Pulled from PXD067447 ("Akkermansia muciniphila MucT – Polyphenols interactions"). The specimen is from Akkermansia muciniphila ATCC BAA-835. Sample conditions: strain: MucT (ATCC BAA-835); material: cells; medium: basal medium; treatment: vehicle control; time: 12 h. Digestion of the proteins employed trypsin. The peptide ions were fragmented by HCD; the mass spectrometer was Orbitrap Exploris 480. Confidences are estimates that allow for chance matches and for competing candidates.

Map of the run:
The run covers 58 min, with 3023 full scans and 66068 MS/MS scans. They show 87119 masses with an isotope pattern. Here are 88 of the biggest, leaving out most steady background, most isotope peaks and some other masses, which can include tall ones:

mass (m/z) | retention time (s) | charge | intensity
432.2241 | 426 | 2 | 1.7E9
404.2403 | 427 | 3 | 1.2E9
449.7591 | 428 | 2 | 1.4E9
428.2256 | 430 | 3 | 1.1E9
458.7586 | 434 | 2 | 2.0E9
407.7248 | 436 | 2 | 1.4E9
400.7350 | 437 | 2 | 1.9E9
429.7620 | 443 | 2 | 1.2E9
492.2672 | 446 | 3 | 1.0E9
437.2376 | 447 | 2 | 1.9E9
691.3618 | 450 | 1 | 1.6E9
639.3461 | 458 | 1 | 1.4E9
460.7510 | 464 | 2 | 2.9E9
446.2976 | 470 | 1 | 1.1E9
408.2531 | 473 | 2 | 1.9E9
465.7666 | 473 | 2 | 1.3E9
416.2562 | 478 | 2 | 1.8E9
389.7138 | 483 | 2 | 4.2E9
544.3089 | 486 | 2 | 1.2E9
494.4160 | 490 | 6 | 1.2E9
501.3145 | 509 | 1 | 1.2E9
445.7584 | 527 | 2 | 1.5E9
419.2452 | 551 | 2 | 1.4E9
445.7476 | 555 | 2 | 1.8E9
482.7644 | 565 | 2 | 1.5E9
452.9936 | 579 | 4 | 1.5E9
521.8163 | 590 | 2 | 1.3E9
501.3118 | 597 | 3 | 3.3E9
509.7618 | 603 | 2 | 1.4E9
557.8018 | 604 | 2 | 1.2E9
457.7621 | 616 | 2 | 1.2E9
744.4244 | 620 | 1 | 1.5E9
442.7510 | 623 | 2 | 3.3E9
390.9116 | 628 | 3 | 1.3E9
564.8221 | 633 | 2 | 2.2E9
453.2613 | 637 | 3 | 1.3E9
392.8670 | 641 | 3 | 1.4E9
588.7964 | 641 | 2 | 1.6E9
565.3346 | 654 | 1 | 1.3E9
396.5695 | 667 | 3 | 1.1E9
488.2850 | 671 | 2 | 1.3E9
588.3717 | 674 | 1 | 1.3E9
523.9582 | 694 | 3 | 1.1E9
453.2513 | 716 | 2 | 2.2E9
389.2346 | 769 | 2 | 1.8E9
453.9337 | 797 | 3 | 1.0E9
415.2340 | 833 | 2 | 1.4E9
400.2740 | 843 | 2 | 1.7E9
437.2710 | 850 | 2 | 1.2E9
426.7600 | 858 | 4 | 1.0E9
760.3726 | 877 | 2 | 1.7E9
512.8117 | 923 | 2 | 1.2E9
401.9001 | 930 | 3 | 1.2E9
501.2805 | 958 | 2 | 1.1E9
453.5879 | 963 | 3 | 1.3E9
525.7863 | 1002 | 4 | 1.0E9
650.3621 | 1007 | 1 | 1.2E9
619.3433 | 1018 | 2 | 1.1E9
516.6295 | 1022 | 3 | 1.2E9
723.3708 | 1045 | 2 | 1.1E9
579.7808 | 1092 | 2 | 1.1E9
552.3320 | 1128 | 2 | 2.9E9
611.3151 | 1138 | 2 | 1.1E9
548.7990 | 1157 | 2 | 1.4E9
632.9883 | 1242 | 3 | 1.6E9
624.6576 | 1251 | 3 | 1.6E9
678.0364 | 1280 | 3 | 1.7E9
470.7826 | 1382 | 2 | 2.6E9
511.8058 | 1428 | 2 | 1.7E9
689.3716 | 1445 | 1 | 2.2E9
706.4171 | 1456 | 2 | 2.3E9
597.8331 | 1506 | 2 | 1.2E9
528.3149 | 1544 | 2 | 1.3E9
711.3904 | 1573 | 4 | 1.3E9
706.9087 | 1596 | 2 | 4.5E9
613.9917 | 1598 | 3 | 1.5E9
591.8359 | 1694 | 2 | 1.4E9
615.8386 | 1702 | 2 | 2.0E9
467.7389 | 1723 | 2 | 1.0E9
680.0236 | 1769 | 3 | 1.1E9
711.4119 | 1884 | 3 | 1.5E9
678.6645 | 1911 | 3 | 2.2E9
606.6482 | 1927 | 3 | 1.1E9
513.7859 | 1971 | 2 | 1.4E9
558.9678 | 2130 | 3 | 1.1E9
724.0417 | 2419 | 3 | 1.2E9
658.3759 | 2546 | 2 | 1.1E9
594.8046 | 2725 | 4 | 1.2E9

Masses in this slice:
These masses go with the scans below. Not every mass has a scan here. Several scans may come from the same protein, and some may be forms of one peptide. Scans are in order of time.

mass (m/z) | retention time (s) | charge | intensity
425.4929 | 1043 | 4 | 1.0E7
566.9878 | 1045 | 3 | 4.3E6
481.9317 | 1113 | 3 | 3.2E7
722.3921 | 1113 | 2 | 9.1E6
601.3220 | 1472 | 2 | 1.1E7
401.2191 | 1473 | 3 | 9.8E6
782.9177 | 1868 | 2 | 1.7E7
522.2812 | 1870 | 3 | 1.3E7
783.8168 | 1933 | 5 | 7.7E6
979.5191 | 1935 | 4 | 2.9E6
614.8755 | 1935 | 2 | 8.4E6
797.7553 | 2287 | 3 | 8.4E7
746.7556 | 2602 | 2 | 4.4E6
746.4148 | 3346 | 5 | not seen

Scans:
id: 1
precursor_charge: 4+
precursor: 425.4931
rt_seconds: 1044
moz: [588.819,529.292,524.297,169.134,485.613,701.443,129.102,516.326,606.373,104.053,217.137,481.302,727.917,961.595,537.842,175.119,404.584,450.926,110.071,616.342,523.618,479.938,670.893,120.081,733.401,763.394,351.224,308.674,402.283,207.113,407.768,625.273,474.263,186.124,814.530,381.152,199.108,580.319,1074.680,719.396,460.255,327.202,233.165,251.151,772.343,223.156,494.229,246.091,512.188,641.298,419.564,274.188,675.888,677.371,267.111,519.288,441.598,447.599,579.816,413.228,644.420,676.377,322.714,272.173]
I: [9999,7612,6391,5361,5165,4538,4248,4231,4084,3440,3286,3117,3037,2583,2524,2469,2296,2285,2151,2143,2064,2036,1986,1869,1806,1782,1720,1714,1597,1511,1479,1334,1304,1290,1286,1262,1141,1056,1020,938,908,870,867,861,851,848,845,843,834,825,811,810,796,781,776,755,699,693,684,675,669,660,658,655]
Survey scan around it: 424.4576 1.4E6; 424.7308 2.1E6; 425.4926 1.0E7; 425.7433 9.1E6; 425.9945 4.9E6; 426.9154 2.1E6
Matched peaks:
* 529.292 = y13(3+)
* 485.613 = y12(3+)
* 701.443 = y6
* 516.326 = y4
* 606.373 = y10(2+)
* 104.053 = immonium M
* 217.137 = a2
* 481.302 = y8(2+)
* 727.917 = y12(2+)
* 961.595 = y8
* 537.842 = y9(2+)
* 175.119 = y1
* 404.584 = y10(3+)
* 110.071 = immonium H
* 670.893 = y11(2+)
* 120.081 = immonium F
* 351.224 = y6(2+)
* 402.283 = y3
* 407.768 = y7(2+)
* 625.273 = b5
* 186.124 = int(GK)
* 814.530 = y7
* 381.152 = int(NEH)
* 1074.680 = y9
* 719.396 = y12-NH3(2+)
* 251.151 = int(HI)
* 223.156 = int(HI-CO)
* 246.091 = int(MN)
* 274.188 = y2
* 267.111 = int(EH)
* 447.599 = y11(3+)
* 644.420 = y5
* 322.714 = y5(2+)
Peptide call: LMNEHIFIGKNKVR
Match confidence: 0.99
Other candidates: nothing close
Source protein: Alpha/beta hydrolase (Amuc_0194, B2UM89)

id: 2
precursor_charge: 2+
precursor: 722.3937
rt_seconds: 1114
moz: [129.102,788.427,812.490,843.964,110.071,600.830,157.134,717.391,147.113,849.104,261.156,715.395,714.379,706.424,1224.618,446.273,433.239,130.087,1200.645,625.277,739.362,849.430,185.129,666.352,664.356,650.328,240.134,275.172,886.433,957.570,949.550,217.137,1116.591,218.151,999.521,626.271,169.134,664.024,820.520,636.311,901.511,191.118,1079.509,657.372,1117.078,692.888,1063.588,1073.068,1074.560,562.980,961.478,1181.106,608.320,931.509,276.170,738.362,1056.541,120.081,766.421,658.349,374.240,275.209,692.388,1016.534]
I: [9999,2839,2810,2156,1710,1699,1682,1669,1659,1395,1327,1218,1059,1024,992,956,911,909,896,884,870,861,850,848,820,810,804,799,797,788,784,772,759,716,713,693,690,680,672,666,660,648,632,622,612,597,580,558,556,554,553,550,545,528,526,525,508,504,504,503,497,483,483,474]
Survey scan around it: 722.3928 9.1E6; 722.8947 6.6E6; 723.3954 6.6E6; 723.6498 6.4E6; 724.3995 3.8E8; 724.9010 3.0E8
Against scan 1, the neutral mass is about 255.17 Da lighter. Shared peaks include scan 1's b5. Moved by the same mass: scan 1's y3 to 147.113 (y1 here), y4 to 261.156 (y2 here), y6 to 446.273 (y4 here), y8 to 706.424 (y6 here).
Matched peaks:
* 129.102 = y1-H2O
* 110.071 = immonium H
* 147.113 = y1
* 261.156 = y2
* 706.424 = y6
* 446.273 = y4
* 130.087 = y1-NH3
* 625.277 = b5
* 217.137 = a2
* 738.362 = b6
* 120.081 = immonium F
Peptide call: LMNEHIFIGKNK
Match confidence: 0.90
Other candidates: nothing close
Source protein: Alpha/beta hydrolase (Amuc_0194, B2UM89)

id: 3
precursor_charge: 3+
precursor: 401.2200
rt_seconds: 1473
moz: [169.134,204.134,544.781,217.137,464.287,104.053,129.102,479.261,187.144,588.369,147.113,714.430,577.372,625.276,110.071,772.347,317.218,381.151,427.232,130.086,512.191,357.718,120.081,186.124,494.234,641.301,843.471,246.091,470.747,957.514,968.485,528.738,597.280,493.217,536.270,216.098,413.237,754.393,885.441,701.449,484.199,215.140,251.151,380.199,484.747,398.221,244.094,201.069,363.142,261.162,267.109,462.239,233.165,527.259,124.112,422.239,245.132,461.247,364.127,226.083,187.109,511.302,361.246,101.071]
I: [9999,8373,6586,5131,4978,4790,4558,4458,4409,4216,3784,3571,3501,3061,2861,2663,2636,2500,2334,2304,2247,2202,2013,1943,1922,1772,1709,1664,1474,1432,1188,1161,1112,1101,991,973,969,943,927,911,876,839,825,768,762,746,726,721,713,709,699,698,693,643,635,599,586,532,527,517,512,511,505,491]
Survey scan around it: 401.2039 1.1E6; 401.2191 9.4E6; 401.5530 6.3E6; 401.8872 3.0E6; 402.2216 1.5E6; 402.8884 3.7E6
Against scan 2, the neutral mass is about 242.13 Da lighter. The peaks in common include scan 2's b5 and y1. Moved by the same mass: that scan's y4 to 204.134 (y2 here), y6 to 464.287 (y4 here).
Matched peaks:
* 204.134 = y2
* 544.781 = y9(2+)
* 217.137 = a2
* 464.287 = y4
* 104.053 = immonium M
* 129.102 = y1-H2O
* 479.261 = y8(2+)
* 147.113 = y1
* 714.430 = y6
* 577.372 = y5
* 625.276 = b5
* 110.071 = immonium H
* 317.218 = y3
* 381.151 = int(NEH)
* 130.086 = y1-NH3
* 512.191 = int(MNEH)
* 357.718 = y6(2+)
* 120.081 = immonium F
* 186.124 = y2-H2O
* 494.234 = int(NEHI)
* 843.471 = y7
* 246.091 = int(MN)
* 470.747 = y8-NH3(2+)
* 957.514 = y8
* 597.280 = a5
* 536.270 = y9-NH3(2+)
* 216.098 = int(NE-CO)
* 413.237 = y7-H2O(2+)
* 251.151 = int(HI)
* 398.221 = int(HIF)
* 244.094 = int(NE)
* 363.142 = int(NEH-H2O)
* 261.162 = int(IF)
* 267.109 = int(EH)
* 233.165 = int(IF-CO)
* 527.259 = int(EHIF)
* 422.239 = y7(2+)
* 245.132 = b2
* 226.083 = int(NE-H2O)
* 187.109 = y2-NH3
* 511.302 = int(HIFI)
Peptide call: LMNEHIFIGK
Match confidence: 0.99
Other candidates: nothing close
Source protein: Alpha/beta hydrolase (Amuc_0194, B2UM89)

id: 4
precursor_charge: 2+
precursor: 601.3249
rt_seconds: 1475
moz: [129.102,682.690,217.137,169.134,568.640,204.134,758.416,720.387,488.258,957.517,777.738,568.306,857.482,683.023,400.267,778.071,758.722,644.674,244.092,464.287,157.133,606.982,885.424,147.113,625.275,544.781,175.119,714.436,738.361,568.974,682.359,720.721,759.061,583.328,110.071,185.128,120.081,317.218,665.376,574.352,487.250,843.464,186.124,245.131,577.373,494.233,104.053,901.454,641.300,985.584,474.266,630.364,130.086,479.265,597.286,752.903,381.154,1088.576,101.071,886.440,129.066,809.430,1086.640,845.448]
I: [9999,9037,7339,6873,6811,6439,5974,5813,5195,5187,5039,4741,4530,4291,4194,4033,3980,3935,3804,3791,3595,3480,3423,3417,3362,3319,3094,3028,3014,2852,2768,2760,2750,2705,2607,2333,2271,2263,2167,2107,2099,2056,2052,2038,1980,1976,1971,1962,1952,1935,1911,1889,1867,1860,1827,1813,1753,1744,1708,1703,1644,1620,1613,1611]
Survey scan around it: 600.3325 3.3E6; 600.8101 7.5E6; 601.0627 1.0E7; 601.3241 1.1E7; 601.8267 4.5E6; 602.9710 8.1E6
Same neutral mass as scan 3, at another charge and at about the same time. The peaks in common include scan 3's y3, y4, y5, y6, y7, y8, y8(2+) and y9(2+).
Matched peaks:
* 129.102 = y1-H2O
* 217.137 = a2
* 204.134 = y2
* 957.517 = y8
* 464.287 = y4
* 885.424 = b7
* 147.113 = y1
* 625.275 = b5
* 544.781 = y9(2+)
* 714.436 = y6
* 738.361 = b6
* 110.071 = immonium H
* 120.081 = immonium F
* 317.218 = y3
* 843.464 = y7
* 186.124 = y2-H2O
* 245.131 = b2
* 577.373 = y5
* 494.233 = int(NEHI)
* 104.053 = immonium M
* 130.086 = y1-NH3
* 479.265 = y8(2+)
* 597.286 = a5
* 381.154 = int(NEH)
Peptide call: LMNEHIFIGK
Match confidence: 0.99
Other candidates: nothing close
Source protein: Alpha/beta hydrolase (Amuc_0194, B2UM89)

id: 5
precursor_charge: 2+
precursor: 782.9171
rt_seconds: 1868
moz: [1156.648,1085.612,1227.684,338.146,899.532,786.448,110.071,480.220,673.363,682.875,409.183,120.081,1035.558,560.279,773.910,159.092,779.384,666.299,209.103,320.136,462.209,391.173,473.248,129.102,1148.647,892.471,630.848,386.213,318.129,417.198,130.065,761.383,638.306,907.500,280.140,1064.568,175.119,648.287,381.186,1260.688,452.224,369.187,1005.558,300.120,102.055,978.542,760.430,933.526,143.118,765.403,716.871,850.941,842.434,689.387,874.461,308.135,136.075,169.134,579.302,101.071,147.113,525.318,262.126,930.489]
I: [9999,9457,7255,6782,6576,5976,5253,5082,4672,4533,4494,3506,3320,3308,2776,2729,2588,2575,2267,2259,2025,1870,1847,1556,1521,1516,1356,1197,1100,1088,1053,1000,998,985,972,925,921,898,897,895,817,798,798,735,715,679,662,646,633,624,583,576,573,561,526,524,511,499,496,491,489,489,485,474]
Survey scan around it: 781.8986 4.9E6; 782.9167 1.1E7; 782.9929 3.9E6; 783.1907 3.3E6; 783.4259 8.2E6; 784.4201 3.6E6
Matched peaks:
* 1156.648 = y10
* 1085.612 = y9
* 1227.684 = y11
* 338.146 = b3
* 899.532 = y8
* 786.448 = y7
* 110.071 = immonium H
* 480.220 = b5
* 673.363 = y6
* 682.875 = y12(2+)
* 409.183 = b4
* 560.279 = y5
* 773.910 = p-H2O(2+)
* 159.092 = immonium W
* 779.384 = b7
* 666.299 = b6
* 209.103 = int(AH)
* 320.136 = b3-H2O
* 462.209 = b5-H2O
* 391.173 = b4-H2O
* 473.248 = y4
* 892.471 = b8
* 386.213 = y3
* 638.306 = a6
* 280.140 = int(AHA)
* 175.119 = y1
* 648.287 = b6-H2O
* 381.186 = b7-H2O(2+)
* 452.224 = a5
* 369.187 = y3-NH3
* 1005.558 = b9
* 102.055 = a1
* 874.461 = b8-H2O
Peptide call: EAHAAWLILSSPNR
Match confidence: 0.99
Other candidates: nothing close
Source protein: Alpha/beta hydrolase (Amuc_0194, B2UM89)

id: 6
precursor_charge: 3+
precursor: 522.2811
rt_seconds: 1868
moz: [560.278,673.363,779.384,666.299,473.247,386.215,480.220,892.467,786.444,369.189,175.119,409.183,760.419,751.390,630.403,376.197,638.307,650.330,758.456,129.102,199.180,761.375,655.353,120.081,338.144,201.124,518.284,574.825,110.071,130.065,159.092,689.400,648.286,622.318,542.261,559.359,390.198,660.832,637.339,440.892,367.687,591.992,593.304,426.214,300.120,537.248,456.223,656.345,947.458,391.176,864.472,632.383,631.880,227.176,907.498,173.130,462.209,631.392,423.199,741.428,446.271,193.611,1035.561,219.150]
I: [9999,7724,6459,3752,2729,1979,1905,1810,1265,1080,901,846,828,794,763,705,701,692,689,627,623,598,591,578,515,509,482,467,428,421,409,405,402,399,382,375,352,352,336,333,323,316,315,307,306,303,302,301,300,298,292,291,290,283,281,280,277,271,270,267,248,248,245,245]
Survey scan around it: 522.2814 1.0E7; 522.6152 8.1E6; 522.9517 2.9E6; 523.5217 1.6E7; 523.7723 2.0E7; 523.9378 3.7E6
The same neutral mass as scan 5, in a different charge state and at about the same time. Recurring here: scan 5's b7, b8, y1, y3, y4, y5, y6 and y7.
Matched peaks:
* 560.278 = y5
* 673.363 = y6
* 779.384 = b7
* 666.299 = b6
* 473.247 = y4
* 386.215 = y3
* 480.220 = b5
* 892.467 = b8
* 786.444 = y7
* 369.189 = y3-NH3
* 175.119 = y1
* 409.183 = b4
* 751.390 = a7
* 638.307 = a6
* 199.180 = int(LI-CO)
* 761.375 = b7-H2O
* 655.353 = y6-H2O
* 338.144 = b3
* 201.124 = int(LS)
* 110.071 = immonium H
* 159.092 = immonium W
* 648.286 = b6-H2O
* 390.198 = b7(2+)
* 456.223 = y4-NH3
* 391.176 = b4-H2O
* 864.472 = a8
* 227.176 = int(LI)
* 173.130 = int(LS-CO)
* 462.209 = b5-H2O
* 193.611 = y3(2+)
Peptide call: EAHAAWLILSSPNR
Match confidence: 0.99
Other candidates: nothing close
Source protein: Alpha/beta hydrolase (Amuc_0194, B2UM89)

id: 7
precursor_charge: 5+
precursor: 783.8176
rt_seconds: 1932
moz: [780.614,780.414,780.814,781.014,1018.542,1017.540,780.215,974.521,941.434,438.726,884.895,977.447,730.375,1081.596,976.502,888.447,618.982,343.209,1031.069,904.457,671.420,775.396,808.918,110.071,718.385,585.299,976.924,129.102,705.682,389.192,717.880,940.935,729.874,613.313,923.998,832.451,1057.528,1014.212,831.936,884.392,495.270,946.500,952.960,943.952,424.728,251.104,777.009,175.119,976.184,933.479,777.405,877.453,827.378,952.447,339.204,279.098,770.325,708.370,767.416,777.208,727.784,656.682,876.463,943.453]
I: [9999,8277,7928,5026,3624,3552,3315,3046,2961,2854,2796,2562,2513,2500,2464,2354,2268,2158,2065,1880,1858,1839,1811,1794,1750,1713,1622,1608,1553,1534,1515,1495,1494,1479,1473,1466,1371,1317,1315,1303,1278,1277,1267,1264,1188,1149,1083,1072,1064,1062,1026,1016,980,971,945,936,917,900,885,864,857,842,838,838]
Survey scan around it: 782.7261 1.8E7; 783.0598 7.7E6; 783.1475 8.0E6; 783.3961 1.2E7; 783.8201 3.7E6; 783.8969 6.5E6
Matched peaks:
* 780.614 = p-NH3(5+) M+1
* 780.414 = p-NH3(5+)
* 780.814 = p-NH3(5+) M+2
* 781.014 = p-NH3(5+) M+3
* 780.215 = p-H2O(5+)
* 974.521 = y17(2+)
* 438.726 = b9(2+)
* 1081.596 = y19(2+)
* 618.982 = b18(3+)
* 1031.069 = y18(2+)
* 671.420 = y6
* 775.396 = y13(2+)
* 808.918 = b16(2+)
* 110.071 = immonium H
* 585.299 = b17(3+)
* 389.192 = b8(2+)
* 717.880 = y12(2+)
* 923.998 = y16(2+)
* 831.936 = y14(2+)
* 495.270 = b10(2+)
* 175.119 = y1
* 976.184 = y26(3+)
* 933.479 = y25(3+)
* 877.453 = b17(2+)
* 656.682 = b19(3+)
Peptide call: GGSRPHANVLKDNGNVHTLTAILDFDRMVDGKPTLR
Match confidence: 0.90
Other candidates: nothing close
Source protein: Alpha/beta hydrolase (Amuc_0194, B2UM89)
Likely co-fragmented peptide: DYVIRQELPLQSNDPMNAVDLDTAQKR, 4+, precursor 783.15. Ions: b2 279.098, y6 718.385, b7 904.457, y8 946.500, b8 1017.540

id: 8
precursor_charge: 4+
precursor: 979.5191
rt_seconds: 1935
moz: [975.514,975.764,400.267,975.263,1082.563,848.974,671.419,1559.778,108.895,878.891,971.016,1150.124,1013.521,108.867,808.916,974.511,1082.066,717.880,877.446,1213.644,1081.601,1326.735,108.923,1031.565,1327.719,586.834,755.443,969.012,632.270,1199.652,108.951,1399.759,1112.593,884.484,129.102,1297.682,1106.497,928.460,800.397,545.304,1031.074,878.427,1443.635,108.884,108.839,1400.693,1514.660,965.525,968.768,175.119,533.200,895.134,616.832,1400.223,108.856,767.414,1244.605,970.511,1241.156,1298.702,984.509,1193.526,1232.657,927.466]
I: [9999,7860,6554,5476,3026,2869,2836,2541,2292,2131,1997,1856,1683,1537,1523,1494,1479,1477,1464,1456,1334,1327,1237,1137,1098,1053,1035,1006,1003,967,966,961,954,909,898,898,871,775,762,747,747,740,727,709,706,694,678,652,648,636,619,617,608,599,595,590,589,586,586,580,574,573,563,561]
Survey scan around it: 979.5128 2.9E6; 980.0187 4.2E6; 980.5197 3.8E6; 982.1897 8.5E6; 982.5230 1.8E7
The same neutral mass as scan 7, in a different charge state and at about the same time. The peaks in common include scan 7's b16(2+), b17(2+), y1, y6, y12(2+), y17(2+), y18(2+) and y19(2+).
Matched peaks:
* 975.514 = b19-H2O(2+)
* 975.263 = p-NH3(4+)
* 671.419 = y6
* 1150.124 = y20(2+)
* 808.916 = b16(2+)
* 974.511 = y17(2+)
* 717.880 = y12(2+)
* 877.446 = b17(2+)
* 1081.601 = y19(2+)
* 586.834 = y10(2+)
* 1199.652 = y21(2+)
* 800.397 = b16-NH3(2+)
* 1031.074 = y18(2+)
* 965.525 = y17-H2O(2+)
* 175.119 = y1
* 895.134 = y24(3+)
* 616.832 = b12(2+)
* 1241.156 = b24(2+)
* 984.509 = b19(2+)
* 1232.657 = b12
Peptide call: GGSRPHANVLKDNGNVHTLTAILDFDRMVDGKPTLR
Match confidence: 0.90
Other candidates: nothing close
Source protein: Alpha/beta hydrolase (Amuc_0194, B2UM89)

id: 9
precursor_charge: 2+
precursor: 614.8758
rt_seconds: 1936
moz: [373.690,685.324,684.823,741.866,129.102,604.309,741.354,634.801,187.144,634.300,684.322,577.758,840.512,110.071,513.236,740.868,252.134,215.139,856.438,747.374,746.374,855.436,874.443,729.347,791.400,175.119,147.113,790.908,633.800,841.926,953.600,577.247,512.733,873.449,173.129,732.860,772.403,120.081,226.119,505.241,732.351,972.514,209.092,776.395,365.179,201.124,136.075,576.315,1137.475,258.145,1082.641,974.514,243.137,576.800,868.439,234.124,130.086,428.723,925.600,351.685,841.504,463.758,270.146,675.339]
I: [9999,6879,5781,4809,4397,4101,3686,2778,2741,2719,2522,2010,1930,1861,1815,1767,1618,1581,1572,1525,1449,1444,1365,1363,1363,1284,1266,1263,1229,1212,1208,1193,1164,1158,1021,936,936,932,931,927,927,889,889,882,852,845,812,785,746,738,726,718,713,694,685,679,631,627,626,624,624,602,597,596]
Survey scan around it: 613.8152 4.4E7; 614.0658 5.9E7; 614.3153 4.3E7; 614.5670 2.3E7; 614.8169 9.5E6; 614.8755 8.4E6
Matched peaks:
* 129.102 = y1-H2O
* 840.512 = b7
* 147.113 = y1
* 953.600 = b8
* 120.081 = immonium F
* 258.145 = y2-H2O
* 1082.641 = b9
* 130.086 = y1-NH3
* 925.600 = a8
Peptide call: RLNLPFVIEK
Match confidence: 0.90
Other candidates: nothing close
Source protein: Alpha/beta hydrolase (Amuc_0194, B2UM89)
Likely co-fragmented peptide: NKFDVPATVLTIEYDPNRTCR, 4+, precursor 613.81. Ions: y1 175.119, b4 505.241, b5 604.309, y6 746.374, b7 772.403, b8 873.449, b9 972.514

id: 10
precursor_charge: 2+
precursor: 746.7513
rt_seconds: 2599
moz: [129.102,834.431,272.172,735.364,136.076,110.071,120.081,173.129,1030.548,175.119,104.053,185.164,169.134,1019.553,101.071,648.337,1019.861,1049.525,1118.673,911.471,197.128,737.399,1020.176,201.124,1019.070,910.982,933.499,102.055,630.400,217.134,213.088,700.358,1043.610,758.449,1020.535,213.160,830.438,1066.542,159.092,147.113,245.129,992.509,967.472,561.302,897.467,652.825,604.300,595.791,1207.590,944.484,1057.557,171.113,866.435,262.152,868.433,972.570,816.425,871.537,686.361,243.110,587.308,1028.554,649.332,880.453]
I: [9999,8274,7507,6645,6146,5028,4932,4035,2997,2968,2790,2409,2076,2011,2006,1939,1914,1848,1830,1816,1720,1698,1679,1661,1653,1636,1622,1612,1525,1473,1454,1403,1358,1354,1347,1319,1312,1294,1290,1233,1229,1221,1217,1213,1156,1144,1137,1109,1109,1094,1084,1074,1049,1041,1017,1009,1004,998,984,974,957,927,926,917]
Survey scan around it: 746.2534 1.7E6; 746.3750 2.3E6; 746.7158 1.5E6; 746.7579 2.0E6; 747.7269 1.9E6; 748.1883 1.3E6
Matched peaks: no assignments
Peptide call: not identified
Some peaks fit a peptide that may have been co-isolated: MPDVVKFFENPVVSSAVESR, 3+, precursor 746.38. Ions: y1 175.119, y2 262.152, y5 561.302, y7 735.364, y8 834.431, y9 933.499, y10 1030.548, b10 1207.590

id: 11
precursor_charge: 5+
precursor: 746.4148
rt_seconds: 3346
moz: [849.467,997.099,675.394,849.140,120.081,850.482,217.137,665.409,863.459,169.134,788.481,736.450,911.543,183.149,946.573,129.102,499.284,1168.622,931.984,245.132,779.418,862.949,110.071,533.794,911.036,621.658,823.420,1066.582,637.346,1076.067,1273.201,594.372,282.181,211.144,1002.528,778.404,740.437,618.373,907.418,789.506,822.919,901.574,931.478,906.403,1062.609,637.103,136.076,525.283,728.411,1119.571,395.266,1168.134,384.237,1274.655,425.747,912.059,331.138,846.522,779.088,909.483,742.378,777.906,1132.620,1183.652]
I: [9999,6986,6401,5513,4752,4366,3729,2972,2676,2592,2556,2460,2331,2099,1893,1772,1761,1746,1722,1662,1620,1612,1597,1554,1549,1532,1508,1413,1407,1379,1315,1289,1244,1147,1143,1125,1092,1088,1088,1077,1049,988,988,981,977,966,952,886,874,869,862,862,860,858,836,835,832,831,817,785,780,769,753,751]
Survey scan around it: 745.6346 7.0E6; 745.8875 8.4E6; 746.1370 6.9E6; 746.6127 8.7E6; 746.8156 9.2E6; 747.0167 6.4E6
Matched peaks:
* 849.467 = y23(3+) M+1
* 675.394 = y6
* 849.140 = y23(3+)
* 120.081 = b2-NH3(2+)
* 850.482 = b8
* 665.409 = b6
* 788.481 = y7
* 736.450 = b7
* 129.102 = y1-H2O
* 499.284 = b9(2+)
* 779.418 = y21(3+) M+1
* 533.794 = b10-H2O(2+)
* 1066.582 = b10-H2O
* 1076.067 = y19(2+)
* 1273.201 = y23(2+)
* 594.372 = b5
* 282.181 = int(PLA)
* 1002.528 = y18(2+)
* 618.373 = y5
* 901.574 = y8
* 728.411 = int(PIALFW)
* 395.266 = int(PIAL)
* 1168.134 = y21(2+)
* 384.237 = b3
* 425.747 = b8(2+)
* 779.088 = y21(3+)
* 909.483 = y17(2+)
* 1132.620 = y20(2+)
* 1183.652 = b11
Peptide call: VRQPLAANFSVPIALFWKLSDADGTELLGAFRPK
Match confidence: 0.90
Other candidates: nothing close
Source protein: Alpha/beta hydrolase (Amuc_0194, B2UM89)

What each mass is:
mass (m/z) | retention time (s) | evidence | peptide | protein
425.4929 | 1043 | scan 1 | LMNEHIFIGKNKVR | Alpha/beta hydrolase (B2UM89)
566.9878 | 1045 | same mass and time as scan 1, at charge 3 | LMNEHIFIGKNKVR | Alpha/beta hydrolase (B2UM89)
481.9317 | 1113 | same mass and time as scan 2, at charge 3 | LMNEHIFIGKNK | Alpha/beta hydrolase (B2UM89)
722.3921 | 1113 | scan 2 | LMNEHIFIGKNK | Alpha/beta hydrolase (B2UM89)
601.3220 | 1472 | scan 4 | LMNEHIFIGK | Alpha/beta hydrolase (B2UM89)
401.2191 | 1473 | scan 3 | LMNEHIFIGK | Alpha/beta hydrolase (B2UM89)
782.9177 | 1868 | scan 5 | EAHAAWLILSSPNR | Alpha/beta hydrolase (B2UM89)
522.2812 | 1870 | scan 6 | EAHAAWLILSSPNR | Alpha/beta hydrolase (B2UM89)
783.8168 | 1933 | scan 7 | GGSRPHANVLKDNGNVHTLTAILDFDRMVDGKPTLR | Alpha/beta hydrolase (B2UM89)
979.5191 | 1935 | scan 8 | GGSRPHANVLKDNGNVHTLTAILDFDRMVDGKPTLR | Alpha/beta hydrolase (B2UM89)
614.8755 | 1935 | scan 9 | RLNLPFVIEK | Alpha/beta hydrolase (B2UM89)
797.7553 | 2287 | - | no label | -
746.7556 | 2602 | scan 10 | no label | -
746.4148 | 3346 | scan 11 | VRQPLAANFSVPIALFWKLSDADGTELLGAFRPK | Alpha/beta hydrolase (B2UM89)

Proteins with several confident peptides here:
- Scans 1, 2, 3, 4, 5, 6, 7, 8, 9 and 11: 7 peptides of Alpha/beta hydrolase (Amuc_0194, B2UM89). These scans cover residues 40-53, 89-98, 145-180 and 185-230 of its 577 residues.